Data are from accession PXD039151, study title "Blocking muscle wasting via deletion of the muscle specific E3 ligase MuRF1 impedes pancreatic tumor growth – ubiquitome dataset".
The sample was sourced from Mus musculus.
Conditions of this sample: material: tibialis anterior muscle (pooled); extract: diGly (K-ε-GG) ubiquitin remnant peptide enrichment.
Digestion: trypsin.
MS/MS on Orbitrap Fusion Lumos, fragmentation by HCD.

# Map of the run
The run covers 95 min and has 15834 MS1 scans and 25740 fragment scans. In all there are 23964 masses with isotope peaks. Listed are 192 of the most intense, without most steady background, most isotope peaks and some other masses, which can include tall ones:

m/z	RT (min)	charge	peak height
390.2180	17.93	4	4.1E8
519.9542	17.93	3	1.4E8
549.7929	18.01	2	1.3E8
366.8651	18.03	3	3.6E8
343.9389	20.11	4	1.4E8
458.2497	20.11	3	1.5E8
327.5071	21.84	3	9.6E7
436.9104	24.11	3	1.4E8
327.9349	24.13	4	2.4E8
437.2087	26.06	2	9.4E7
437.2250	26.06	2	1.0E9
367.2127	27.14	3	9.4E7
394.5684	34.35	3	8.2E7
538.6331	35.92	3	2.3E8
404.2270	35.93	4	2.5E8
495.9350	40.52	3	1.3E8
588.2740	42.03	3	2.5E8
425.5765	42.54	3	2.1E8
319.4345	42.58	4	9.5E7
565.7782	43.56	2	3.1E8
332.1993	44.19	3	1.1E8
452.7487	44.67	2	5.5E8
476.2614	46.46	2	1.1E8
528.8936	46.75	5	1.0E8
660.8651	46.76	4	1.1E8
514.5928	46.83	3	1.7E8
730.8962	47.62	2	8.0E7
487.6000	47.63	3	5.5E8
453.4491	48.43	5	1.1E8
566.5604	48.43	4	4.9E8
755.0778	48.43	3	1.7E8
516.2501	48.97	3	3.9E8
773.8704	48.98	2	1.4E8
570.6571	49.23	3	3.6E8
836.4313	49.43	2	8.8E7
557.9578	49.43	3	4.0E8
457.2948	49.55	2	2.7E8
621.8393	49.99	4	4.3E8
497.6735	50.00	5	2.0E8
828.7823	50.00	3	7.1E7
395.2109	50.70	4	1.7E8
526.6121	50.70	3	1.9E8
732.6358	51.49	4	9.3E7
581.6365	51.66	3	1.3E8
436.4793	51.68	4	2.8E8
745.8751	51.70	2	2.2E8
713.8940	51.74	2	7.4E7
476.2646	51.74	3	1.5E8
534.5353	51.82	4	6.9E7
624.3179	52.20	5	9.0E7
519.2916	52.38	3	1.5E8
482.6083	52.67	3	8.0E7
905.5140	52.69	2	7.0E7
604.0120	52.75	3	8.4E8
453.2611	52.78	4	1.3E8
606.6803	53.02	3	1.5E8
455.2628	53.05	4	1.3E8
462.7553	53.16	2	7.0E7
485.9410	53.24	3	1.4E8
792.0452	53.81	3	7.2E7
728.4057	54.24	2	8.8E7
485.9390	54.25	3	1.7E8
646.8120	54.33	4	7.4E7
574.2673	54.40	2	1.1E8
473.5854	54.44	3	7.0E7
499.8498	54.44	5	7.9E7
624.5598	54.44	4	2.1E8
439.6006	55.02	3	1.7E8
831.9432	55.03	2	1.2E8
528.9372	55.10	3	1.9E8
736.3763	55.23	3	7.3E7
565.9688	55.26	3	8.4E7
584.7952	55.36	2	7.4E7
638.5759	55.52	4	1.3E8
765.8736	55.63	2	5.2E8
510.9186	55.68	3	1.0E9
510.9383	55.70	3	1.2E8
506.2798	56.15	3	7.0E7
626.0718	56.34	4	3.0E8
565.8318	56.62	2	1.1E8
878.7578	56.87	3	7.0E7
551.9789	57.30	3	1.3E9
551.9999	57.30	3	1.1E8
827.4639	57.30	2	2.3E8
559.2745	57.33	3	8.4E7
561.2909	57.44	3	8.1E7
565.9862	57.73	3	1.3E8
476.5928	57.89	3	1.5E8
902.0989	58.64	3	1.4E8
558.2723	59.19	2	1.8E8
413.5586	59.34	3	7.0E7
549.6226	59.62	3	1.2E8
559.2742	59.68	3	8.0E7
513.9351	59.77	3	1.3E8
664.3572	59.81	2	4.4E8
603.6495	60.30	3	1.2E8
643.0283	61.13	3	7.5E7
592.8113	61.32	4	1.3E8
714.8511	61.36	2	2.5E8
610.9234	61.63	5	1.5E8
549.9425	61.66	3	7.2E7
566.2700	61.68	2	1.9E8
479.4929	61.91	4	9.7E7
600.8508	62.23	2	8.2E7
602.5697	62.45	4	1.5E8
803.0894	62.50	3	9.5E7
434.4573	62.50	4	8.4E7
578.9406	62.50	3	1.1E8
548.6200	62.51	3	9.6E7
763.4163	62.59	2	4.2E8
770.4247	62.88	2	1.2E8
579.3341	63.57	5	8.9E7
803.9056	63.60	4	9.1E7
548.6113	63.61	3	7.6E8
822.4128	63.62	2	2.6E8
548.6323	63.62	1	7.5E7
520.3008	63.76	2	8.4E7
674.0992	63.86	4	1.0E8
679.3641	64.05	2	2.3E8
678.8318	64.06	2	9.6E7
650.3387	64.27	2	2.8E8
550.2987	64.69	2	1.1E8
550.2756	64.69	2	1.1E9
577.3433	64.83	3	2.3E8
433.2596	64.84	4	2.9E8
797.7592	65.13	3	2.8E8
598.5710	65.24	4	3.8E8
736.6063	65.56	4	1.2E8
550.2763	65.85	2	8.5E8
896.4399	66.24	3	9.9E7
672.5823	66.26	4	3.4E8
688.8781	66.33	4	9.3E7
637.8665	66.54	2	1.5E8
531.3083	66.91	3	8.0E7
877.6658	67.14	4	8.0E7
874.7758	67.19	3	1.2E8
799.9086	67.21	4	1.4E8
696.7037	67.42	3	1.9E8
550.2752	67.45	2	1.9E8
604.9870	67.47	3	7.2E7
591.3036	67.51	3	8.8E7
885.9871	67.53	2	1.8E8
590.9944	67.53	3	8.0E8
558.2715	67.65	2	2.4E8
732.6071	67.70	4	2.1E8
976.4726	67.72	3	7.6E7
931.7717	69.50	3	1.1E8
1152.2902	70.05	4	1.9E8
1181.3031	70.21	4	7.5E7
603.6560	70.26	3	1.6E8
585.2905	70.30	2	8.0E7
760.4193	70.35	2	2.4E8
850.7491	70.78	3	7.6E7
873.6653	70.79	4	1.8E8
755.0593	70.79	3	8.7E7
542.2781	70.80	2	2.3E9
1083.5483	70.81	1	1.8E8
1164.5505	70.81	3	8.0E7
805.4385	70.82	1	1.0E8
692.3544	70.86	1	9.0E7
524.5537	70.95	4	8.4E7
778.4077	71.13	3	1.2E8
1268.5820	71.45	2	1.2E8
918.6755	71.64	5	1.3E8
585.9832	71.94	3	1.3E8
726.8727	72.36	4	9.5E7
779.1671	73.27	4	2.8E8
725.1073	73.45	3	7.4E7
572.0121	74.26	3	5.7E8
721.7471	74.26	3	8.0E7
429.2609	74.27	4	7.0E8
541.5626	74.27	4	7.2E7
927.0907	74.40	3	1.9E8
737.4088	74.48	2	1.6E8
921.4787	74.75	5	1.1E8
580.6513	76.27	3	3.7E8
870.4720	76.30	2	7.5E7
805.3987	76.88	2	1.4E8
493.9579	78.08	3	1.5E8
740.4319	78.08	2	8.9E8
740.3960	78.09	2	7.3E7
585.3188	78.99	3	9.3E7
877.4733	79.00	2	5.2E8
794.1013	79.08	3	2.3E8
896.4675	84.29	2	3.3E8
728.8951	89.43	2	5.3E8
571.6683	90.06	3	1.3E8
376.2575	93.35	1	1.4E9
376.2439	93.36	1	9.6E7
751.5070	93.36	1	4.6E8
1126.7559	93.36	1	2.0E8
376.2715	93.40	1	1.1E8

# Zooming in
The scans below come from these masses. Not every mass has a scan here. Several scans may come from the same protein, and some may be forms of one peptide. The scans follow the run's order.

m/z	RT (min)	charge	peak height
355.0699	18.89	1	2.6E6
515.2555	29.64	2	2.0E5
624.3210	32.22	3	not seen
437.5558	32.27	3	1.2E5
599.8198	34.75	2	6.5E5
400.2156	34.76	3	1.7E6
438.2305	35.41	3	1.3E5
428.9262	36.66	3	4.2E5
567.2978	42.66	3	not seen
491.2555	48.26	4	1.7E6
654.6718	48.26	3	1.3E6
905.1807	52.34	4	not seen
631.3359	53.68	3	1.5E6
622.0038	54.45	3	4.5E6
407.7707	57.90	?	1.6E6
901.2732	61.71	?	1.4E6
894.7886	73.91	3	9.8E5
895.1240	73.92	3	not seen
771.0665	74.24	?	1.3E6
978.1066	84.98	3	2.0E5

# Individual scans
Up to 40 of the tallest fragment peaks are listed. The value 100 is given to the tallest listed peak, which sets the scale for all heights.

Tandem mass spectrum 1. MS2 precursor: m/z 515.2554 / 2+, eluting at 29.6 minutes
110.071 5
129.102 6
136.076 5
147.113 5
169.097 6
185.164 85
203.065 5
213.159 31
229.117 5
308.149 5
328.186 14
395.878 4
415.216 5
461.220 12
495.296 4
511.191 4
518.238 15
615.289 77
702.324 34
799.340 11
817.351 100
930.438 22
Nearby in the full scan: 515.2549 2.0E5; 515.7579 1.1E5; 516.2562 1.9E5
ID: VLDSPGPC[Carbamidomethyl]GK
P(correct): 99%
Marked peaks: 817.35: y8 | 185.16: a2 | 615.29: y6 | 702.32: y7 | 213.16: b2 | 930.44: y9 | 518.24: y5 | 328.19: b3 | 461.22: y4 | 799.34: y8-H2O | 129.10: y1-H2O | 203.07: internal DS | 308.15: y6++ | 415.22: b4 | 229.12: internal LD | 147.11: y1

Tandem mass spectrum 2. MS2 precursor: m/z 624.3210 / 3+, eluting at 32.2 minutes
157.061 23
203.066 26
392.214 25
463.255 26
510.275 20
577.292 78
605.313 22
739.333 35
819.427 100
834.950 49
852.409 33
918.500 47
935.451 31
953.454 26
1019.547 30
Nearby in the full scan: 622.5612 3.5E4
ID: SDSGKYTLTVK[GG]NASGTK
P(correct): 99%
Marked peaks: 819.43: y7 | 577.29: y6 | 834.95: y15++ | 918.50: y8 | 739.33: b7 | 852.41: b8 | 935.45: b9-H2O | 1019.55: y9 | 953.45: b9 | 203.07: b2 | 463.26: y5 | 392.21: y4 | 510.28: y9++

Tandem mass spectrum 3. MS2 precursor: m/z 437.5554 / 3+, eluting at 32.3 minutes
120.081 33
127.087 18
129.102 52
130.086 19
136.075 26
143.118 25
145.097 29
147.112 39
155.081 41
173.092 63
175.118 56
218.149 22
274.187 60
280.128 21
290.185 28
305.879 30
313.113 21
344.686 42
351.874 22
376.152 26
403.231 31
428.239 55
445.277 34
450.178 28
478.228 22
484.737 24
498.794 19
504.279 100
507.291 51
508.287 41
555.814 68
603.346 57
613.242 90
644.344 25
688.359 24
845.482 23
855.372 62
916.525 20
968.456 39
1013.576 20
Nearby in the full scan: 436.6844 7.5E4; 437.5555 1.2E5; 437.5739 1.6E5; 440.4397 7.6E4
ID: ATAVIK[GG]YC[Carbamidomethyl]DR
P(correct): 99%
Marked peaks: 613.24: y4 | 173.09: b2 | 855.37: y5 | 175.12: y1 | 155.08: b2-H2O | 968.46: y6 | 145.10: a2 | 450.18: y3 | 136.08: immonium Y | 484.74: y6++

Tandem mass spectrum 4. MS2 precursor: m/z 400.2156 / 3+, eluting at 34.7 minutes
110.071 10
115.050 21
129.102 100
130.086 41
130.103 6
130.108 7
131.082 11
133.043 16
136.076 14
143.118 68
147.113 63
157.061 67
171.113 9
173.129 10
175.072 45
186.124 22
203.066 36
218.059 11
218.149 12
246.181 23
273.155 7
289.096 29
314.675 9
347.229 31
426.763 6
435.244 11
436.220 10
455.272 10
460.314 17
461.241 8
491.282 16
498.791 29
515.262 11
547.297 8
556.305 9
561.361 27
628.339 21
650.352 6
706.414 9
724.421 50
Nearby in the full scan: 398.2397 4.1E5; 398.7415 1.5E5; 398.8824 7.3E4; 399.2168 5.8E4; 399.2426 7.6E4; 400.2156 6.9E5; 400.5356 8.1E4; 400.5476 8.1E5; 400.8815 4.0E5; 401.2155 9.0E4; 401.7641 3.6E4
Compared with scan 2, this peptide measures about 672.32 Da lighter. Recurring here: scan 2's b2. Moved by the same mass, divided by the ion's charge: that scan's y7 to 147.11 (y1 here), y8 to 246.18 (y2 here), y9 to 347.23 (y3 here), y15++ to 498.79 (y9++ here).
ID: SDSGKYTLTVK
P(correct): 99%
Marked peaks: 129.10: y1-H2O | 147.11: y1 | 724.42: y6 | 175.07: a2 | 130.09: y1-NH3 | 203.07: b2 | 347.23: y3 | 498.79: y9++ | 561.36: y5 | 246.18: y2 | 186.12: internal GK | 460.31: y4 | 136.08: immonium Y | 436.22: internal SGKY | 455.27: y8++ | 556.31: y10++ | 706.41: y6-H2O | 547.30: y10-H2O++ | 273.16: internal SGK | 426.76: y7++

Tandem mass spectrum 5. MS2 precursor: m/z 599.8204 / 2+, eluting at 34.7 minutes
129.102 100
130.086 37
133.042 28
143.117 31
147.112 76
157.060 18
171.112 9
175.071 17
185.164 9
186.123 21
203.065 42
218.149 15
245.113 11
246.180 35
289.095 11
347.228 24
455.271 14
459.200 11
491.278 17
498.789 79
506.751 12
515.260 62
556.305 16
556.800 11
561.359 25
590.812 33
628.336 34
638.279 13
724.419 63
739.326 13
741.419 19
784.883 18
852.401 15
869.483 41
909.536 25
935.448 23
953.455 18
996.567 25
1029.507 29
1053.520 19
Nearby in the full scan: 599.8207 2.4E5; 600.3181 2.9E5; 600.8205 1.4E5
The same neutral mass as scan 4, in a different charge state and at about the same time. Recurring here: scan 4's y1, y2, y3, y5, y6, y8++, y9++ and y10++.
ID: SDSGKYTLTVK
P(correct): 99%
Marked peaks: 129.10: y1-H2O | 498.79: y9++ | 147.11: y1 | 724.42: y6 | 203.07: b2 | 130.09: y1-NH3 | 246.18: y2 | 590.81: p-H2O++ | 909.54: y8 | 561.36: y5 | 996.57: y9 | 347.23: y3 | 935.45: b9-H2O | 186.12: internal GK | 953.46: b9 | 175.07: a2 | 556.31: y10++ | 852.40: b8 | 455.27: y8++ | 739.33: b7 | 638.28: b6
Likely interfering peptide: GLC[Carbamidomethyl]GAIHSSVAK, charge 2, m/z 600.31; its peaks: 171.11: b2 | 218.15: y2 | 459.20: b5 | 491.28: y5 | 628.34: y6 | 741.42: y7 | 869.48: y9 | 1029.51: y10

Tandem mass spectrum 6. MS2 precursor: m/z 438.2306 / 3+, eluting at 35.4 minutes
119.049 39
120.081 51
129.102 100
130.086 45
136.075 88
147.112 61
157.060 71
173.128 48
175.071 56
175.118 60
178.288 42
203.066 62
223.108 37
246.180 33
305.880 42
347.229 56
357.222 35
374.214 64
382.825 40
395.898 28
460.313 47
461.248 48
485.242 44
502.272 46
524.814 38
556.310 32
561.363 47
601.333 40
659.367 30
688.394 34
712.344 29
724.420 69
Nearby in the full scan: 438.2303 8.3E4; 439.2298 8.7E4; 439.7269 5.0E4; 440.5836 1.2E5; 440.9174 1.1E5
Relative to scan 5, this peptide measures about 114.04 Da heavier. Recurring here: scan 5's b2, y1, y2, y3, y5 and y6.
ID: SDSGK[GG]YTLTVK
P(correct): 99%
Marked peaks: 129.10: y1-H2O | 136.08: immonium Y | 724.42: y6 | 203.07: b2 | 147.11: y1 | 175.07: a2 | 347.23: y3 | 561.36: y5 | 460.31: y4 | 130.09: y1-NH3 | 246.18: y2

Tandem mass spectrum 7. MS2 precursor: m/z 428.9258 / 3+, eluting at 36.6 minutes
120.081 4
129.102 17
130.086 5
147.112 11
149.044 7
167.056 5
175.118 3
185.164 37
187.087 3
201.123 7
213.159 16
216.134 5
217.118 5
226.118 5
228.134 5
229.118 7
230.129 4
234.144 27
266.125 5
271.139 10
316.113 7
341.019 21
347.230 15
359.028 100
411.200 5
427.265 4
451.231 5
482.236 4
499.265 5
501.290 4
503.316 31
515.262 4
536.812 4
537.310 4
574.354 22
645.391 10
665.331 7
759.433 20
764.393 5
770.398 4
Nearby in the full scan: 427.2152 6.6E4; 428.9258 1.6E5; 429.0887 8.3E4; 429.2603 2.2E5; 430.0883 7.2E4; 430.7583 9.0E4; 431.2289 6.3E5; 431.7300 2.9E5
ID: VLAK[GG]NAAGVISK
P(correct): 99%
Marked peaks: 185.16: a2 | 503.32: y5 | 234.14: y2 | 574.35: y6 | 759.43: y8 | 129.10: y1-H2O | 213.16: b2 | 347.23: y3 | 147.11: y1 | 645.39: y7 | 201.12: internal IS | 217.12: y2-NH3 | 216.13: y2-H2O | 228.13: internal AGV | 130.09: y1-NH3 | 537.31: y10++ isotope | 501.29: y9++ | 536.81: y10++ | 427.27: internal LAK[GG]

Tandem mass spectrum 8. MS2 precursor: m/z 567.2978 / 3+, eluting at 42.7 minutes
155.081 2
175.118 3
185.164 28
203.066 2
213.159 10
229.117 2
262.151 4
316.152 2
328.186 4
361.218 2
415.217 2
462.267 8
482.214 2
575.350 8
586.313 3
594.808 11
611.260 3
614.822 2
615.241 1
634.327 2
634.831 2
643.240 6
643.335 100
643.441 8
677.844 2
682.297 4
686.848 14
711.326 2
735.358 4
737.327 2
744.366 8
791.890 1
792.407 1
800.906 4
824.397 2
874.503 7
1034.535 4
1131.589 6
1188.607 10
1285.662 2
Relative to scan 1, the neutral mass is about 670.38 Da heavier. Shared peaks include that scan's b2, b3 and b4. Shifted by that mass, divided by the ion's charge: that scan's y4 to 1131.59 (y9 here), y5 to 1188.61 (y10 here), y6 to 1285.66 (y11 here), y6++ to 643.34 (y11++ here).
ID: VLDSPGPC[Carbamidomethyl]GK[GG]LTVSR
P(correct): 99%
Marked peaks: 643.34: y11++ | 185.16: a2 | 686.85: y12++ | 594.81: y10++ | 213.16: b2 | 1188.61: y10 | 575.35: y5 | 462.27: y4 | 744.37: y13++ | 874.50: y7 | 1131.59: y9 | 735.36: y13-H2O++ | 800.91: y14++ | 1034.54: y8 | 262.15: y2 | 328.19: b3 | 175.12: y1 | 1285.66: y11 | 634.83: y11-H2O++ isotope | 361.22: y3 | 677.84: y12-H2O++ | 155.08: internal PG | 229.12: internal LD | 415.22: b4 | 634.33: y11-H2O++ | 711.33: internal PGPC[Carbamidomethyl]GK[GG] | 203.07: internal DS

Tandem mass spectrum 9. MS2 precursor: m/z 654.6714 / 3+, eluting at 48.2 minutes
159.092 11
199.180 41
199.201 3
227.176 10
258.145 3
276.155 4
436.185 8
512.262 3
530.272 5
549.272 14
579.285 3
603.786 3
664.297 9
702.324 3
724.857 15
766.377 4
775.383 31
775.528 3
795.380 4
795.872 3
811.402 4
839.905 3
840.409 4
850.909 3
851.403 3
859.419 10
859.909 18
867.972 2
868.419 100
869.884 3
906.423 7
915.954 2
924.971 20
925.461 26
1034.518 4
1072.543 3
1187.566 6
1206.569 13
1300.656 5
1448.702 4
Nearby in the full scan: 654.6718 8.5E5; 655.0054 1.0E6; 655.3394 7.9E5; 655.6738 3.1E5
ID: IIWTK[GG]GDKELDLC[Carbamidomethyl]EK
P(correct): 99%
Marked peaks: 868.42: y13++ | 199.18: a2 | 775.38: y12++ | 924.97: y14++ | 859.91: y13-NH3++ | 724.86: y11++ | 549.27: y4 | 1206.57: y10 | 159.09: immonium W | 227.18: b2 | 859.42: y13-H2O++ | 664.30: y5 | 436.19: y3 | 906.42: y7 | 530.27: internal WTK[GG] | 276.16: y2 | 1034.52: y8 | 766.38: y12-H2O++ | 1448.70: y11 | 258.15: y2-H2O | 579.29: y13+++ | 603.79: y10++ | 512.26: internal WTK[GG]-H2O | 915.95: y14-H2O++

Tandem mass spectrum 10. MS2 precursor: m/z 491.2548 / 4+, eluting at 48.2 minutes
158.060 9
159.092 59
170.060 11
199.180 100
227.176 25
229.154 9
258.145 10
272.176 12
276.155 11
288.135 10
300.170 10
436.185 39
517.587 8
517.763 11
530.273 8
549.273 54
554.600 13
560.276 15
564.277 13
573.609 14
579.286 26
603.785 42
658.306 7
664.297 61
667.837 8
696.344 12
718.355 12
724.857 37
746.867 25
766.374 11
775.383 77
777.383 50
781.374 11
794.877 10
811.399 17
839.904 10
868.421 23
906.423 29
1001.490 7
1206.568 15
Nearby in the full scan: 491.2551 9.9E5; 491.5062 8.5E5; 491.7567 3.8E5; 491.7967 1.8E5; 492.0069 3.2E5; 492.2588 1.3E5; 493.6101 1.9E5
The same neutral mass as scan 9, at another charge and at about the same time. Shared peaks include that scan's y5, y7, y10, y10++, y11++, y12++, y13++ and y13+++.
ID: IIWTK[GG]GDKELDLC[Carbamidomethyl]EK
P(correct): 99%
Marked peaks: 199.18: a2 | 775.38: y12++ | 664.30: y5 | 159.09: immonium W | 549.27: y4 | 777.38: y6 | 603.79: y10++ | 436.19: y3 | 724.86: y11++ | 906.42: y7 | 579.29: y13+++ | 227.18: b2 | 868.42: y13++ | 1206.57: y10 | 272.18: internal IW-CO | 517.76: y8++ | 276.16: y2 | 766.37: y12-H2O++ | 258.15: y2-H2O | 300.17: internal IW | 288.14: internal WT | 530.27: internal WTK[GG]

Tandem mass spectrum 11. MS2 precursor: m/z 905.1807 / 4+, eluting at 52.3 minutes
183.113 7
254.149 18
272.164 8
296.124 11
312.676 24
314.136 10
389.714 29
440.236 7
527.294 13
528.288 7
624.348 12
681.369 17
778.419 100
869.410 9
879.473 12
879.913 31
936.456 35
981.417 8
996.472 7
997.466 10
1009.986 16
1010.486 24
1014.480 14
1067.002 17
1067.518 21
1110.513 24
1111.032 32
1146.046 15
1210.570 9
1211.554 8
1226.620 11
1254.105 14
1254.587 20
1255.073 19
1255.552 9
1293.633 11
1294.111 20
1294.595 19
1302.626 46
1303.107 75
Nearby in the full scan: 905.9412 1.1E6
ID: VTAVNAAGNSEPSEASNFISC[Carbamidomethyl]REPSYTPGPPSAPR
P(correct): 90%
Marked peaks: 778.42: y8 | 1302.63: y24++ | 936.46: y17++ | 879.91: y16++ | 389.71: y8++ | 1010.49: y18++ isotope | 1110.51: y20++ | 312.68: y6++ | 1294.11: y24-NH3++ | 254.15: b3-H2O | 681.37: y7 | 1067.00: y19++ | 1009.99: y18++ | 1146.05: y21++ | 1014.48: b11 | 1254.11: y23++ | 527.29: y5 | 624.35: y6 | 879.47: y9 | 1226.62: y12 | 296.12: internal SEP-H2O | 997.47: b11-NH3 | 314.14: internal SEP | 1210.57: y22++ | 272.16: b3 | 996.47: b11-H2O | 183.11: b2-H2O | 440.24: y9++

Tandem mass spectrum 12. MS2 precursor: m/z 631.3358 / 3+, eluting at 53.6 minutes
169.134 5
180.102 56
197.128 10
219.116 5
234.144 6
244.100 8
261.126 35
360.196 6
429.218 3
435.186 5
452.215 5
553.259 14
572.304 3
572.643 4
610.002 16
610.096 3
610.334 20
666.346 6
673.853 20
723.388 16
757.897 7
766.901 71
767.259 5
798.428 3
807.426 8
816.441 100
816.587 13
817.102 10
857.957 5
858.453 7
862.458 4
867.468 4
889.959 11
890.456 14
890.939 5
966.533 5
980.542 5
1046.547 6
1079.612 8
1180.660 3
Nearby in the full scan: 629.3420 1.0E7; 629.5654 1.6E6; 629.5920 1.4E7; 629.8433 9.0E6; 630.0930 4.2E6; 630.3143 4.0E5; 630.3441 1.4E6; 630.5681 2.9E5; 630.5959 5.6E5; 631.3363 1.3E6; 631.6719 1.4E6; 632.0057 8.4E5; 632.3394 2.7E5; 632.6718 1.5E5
ID: LM[Oxidation]VSVSGRPSPVITW[Dioxidation]SK
P(correct): 90%
Marked peaks: 816.44: y15++ | 766.90: y14++ | 261.13: b2 | 673.85: y12++ | 610.33: p-CH4SO+++ isotope | 723.39: y13++ | 610.00: p-CH4SO+++ | 553.26: y4 | 890.46: y16++ isotope | 889.96: y16++ | 197.13: b2-CH4SO | 807.43: y15-H2O++ | 757.90: y14-H2O++ | 858.45: y16-CH4SO++ isotope | 360.20: b3 | 1046.55: y9 | 666.35: y5 | 234.14: y2 | 857.96: y16-CH4SO++ | 435.19: y3-NH3 | 966.53: b10-CH4SO | 452.22: y3 | 862.46: y7 | 429.22: b4-H2O

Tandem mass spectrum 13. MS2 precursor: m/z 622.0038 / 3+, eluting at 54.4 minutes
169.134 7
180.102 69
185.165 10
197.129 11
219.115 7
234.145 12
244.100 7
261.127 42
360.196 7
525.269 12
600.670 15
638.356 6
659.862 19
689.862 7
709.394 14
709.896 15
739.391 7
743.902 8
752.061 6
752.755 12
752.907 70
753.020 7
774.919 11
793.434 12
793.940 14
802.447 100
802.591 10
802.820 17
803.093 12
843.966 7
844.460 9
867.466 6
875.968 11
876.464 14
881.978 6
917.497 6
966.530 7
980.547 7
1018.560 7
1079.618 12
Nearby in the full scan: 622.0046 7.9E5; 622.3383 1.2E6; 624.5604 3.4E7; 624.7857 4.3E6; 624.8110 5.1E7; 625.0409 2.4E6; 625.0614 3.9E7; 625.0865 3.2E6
Against scan 12, the neutral mass is about 28.00 Da lighter. The peaks in common include that scan's b2, b3 and y2. Shifted by that mass, divided by the ion's charge: that scan's y4 to 525.27, y5 to 638.36, y9 to 1018.56, y12++ to 659.86, y13++ to 709.39.
ID: LM[Oxidation]VSVSGRPSPVITW[Trp->Kynurenin]SK
P(correct): 85%
Marked peaks: 802.45: y15++ | 752.91: y14++ | 261.13: b2 | 659.86: y12++ | 600.67: p-CH4SO+++ | 709.90: y13++ isotope | 876.46: y16++ isotope | 709.39: y13++ | 793.94: y15-NH3++ | 234.15: y2 | 525.27: y4 | 793.43: y15-H2O++ | 875.97: y16++ | 197.13: b2-CH4SO | 844.46: y16-CH4SO++ isotope | 743.90: y14-H2O++ | 843.97: y16-CH4SO++ | 360.20: b3 | 1018.56: y9 | 638.36: y5

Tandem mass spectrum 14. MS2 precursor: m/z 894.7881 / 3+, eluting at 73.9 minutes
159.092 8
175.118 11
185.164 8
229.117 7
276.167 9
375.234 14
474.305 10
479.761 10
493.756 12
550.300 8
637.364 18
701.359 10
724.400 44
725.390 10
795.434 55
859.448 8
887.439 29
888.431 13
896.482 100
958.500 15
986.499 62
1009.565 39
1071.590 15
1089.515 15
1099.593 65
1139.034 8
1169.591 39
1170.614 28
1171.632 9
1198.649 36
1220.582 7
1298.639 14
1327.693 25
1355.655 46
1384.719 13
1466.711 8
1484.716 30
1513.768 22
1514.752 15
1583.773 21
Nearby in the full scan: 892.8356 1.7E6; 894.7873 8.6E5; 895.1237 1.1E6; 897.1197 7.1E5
ID: ETSRLNWVIVEGEC[Carbamidomethyl]LTASYVVTR
P(correct): 99%
Marked peaks: 896.48: y8 | 1099.59: b9 | 986.50: b8 | 795.43: y7 | 1355.66: y12 | 724.40: y6 | 1009.57: y9 | 1169.59: y10 | 1198.65: b10 | 1484.72: y13 | 887.44: b7 | 1327.69: b11 | 1513.77: b13 | 1583.77: y14 | 637.36: y5 | 1071.59: a9 | 1298.64: y11 | 375.23: y3 | 1384.72: b12 | 493.76: b8++ | 175.12: y1 | 474.31: y4 | 701.36: b6 | 276.17: y2 | 159.09: immonium W | 550.30: b9++ | 1466.71: y13-H2O | 229.12: internal VE

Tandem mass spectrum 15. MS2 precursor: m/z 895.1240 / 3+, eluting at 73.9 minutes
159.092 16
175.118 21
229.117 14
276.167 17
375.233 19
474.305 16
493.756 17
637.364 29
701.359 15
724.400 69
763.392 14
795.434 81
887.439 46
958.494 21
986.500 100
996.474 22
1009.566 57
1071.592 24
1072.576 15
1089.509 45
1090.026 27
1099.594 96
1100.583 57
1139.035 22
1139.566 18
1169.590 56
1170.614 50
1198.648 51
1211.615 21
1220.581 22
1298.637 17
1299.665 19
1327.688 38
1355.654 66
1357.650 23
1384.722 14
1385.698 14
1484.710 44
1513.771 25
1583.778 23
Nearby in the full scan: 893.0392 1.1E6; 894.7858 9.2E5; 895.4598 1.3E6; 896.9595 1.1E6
ID: ETSRLNWVIVEGEC[Carbamidomethyl]LTASYVVTR via the M+1 peak
P(correct): 99%
Marked peaks: 986.50: b8 | 1099.59: b9 | 795.43: y7 | 724.40: y6 | 1355.65: y12 | 1009.57: y9 | 1169.59: y10 | 1198.65: b10 | 887.44: b7 | 1484.71: y13 | 1327.69: b11 | 637.36: y5 | 1513.77: b13 | 1071.59: a9 | 1583.78: y14 | 175.12: y1 | 375.23: y3 | 276.17: y2 | 493.76: b8++ | 1298.64: y11 | 159.09: immonium W | 474.31: y4 | 701.36: b6 | 229.12: internal VE | 1384.72: b12

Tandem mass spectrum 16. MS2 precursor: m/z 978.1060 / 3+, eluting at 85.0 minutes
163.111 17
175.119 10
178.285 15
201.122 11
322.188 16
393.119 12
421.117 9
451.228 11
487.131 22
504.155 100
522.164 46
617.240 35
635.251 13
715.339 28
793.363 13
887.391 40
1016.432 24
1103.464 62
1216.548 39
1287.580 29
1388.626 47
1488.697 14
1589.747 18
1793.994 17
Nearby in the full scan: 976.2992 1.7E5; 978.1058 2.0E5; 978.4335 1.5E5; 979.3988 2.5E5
ID: C[Carbamidomethyl]N[Ammonia-loss]YTIVSDNFFTVTALSEGDTYEFR
P(correct): 70%
Marked peaks: 504.16: b4-H2O | 1103.46: y9 | 1388.63: y12 | 522.16: b4 | 887.39: y7 | 1216.55: y10 | 617.24: b5-H2O | 1287.58: y11 | 715.34: y5 | 1016.43: y8 | 322.19: y2 | 635.25: b5 | 393.12: a3 | 201.12: internal TV | 451.23: y3 | 175.12: y1 | 421.12: b3

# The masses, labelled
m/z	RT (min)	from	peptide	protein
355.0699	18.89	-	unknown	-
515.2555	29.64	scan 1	VLDSPGPC[Carbamidomethyl]GK	Ttn
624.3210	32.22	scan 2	SDSGKYTLTVK[GG]NASGTK	Ttn
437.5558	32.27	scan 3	ATAVIK[GG]YC[Carbamidomethyl]DR	Ttn
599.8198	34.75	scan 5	SDSGKYTLTVK	Ttn
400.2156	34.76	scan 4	SDSGKYTLTVK	Ttn
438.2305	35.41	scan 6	SDSGK[GG]YTLTVK	Ttn
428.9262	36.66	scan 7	VLAK[GG]NAAGVISK	Ttn
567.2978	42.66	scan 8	VLDSPGPC[Carbamidomethyl]GK[GG]LTVSR	Ttn
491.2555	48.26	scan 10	IIWTK[GG]GDKELDLC[Carbamidomethyl]EK	Ttn
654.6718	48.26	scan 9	IIWTK[GG]GDKELDLC[Carbamidomethyl]EK	Ttn
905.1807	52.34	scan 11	VTAVNAAGNSEPSEASNFISC[Carbamidomethyl]REPSYTPGPPSAPR	Ttn
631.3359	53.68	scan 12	LM[Oxidation]VSVSGRPSPVITW[Dioxidation]SK	Ttn
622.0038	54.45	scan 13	LM[Oxidation]VSVSGRPSPVITW[Trp->Kynurenin]SK	Ttn
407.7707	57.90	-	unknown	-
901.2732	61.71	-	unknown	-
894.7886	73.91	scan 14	ETSRLNWVIVEGEC[Carbamidomethyl]LTASYVVTR	Ttn
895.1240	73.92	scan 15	ETSRLNWVIVEGEC[Carbamidomethyl]LTASYVVTR via the M+1 peak	Ttn
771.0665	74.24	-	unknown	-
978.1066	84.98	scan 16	C[Carbamidomethyl]N[Ammonia-loss]YTIVSDNFFTVTALSEGDTYEFR (uncertain)	Ttn, if the peptide is right

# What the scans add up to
- Scans 1, 2, 3, 4, 5, 6, 7, 8, 9, 10, 11, 12, 13, 14 and 15: 10 peptides of Titin (Ttn, A2ASS6). These scans cover residues 30805-30816, 30868-30882, 30892-30918, 30926-30940, 30970-30992, 31104-31138 and 31255-31271 of its 35213 residues. Scan 16 may belong here too.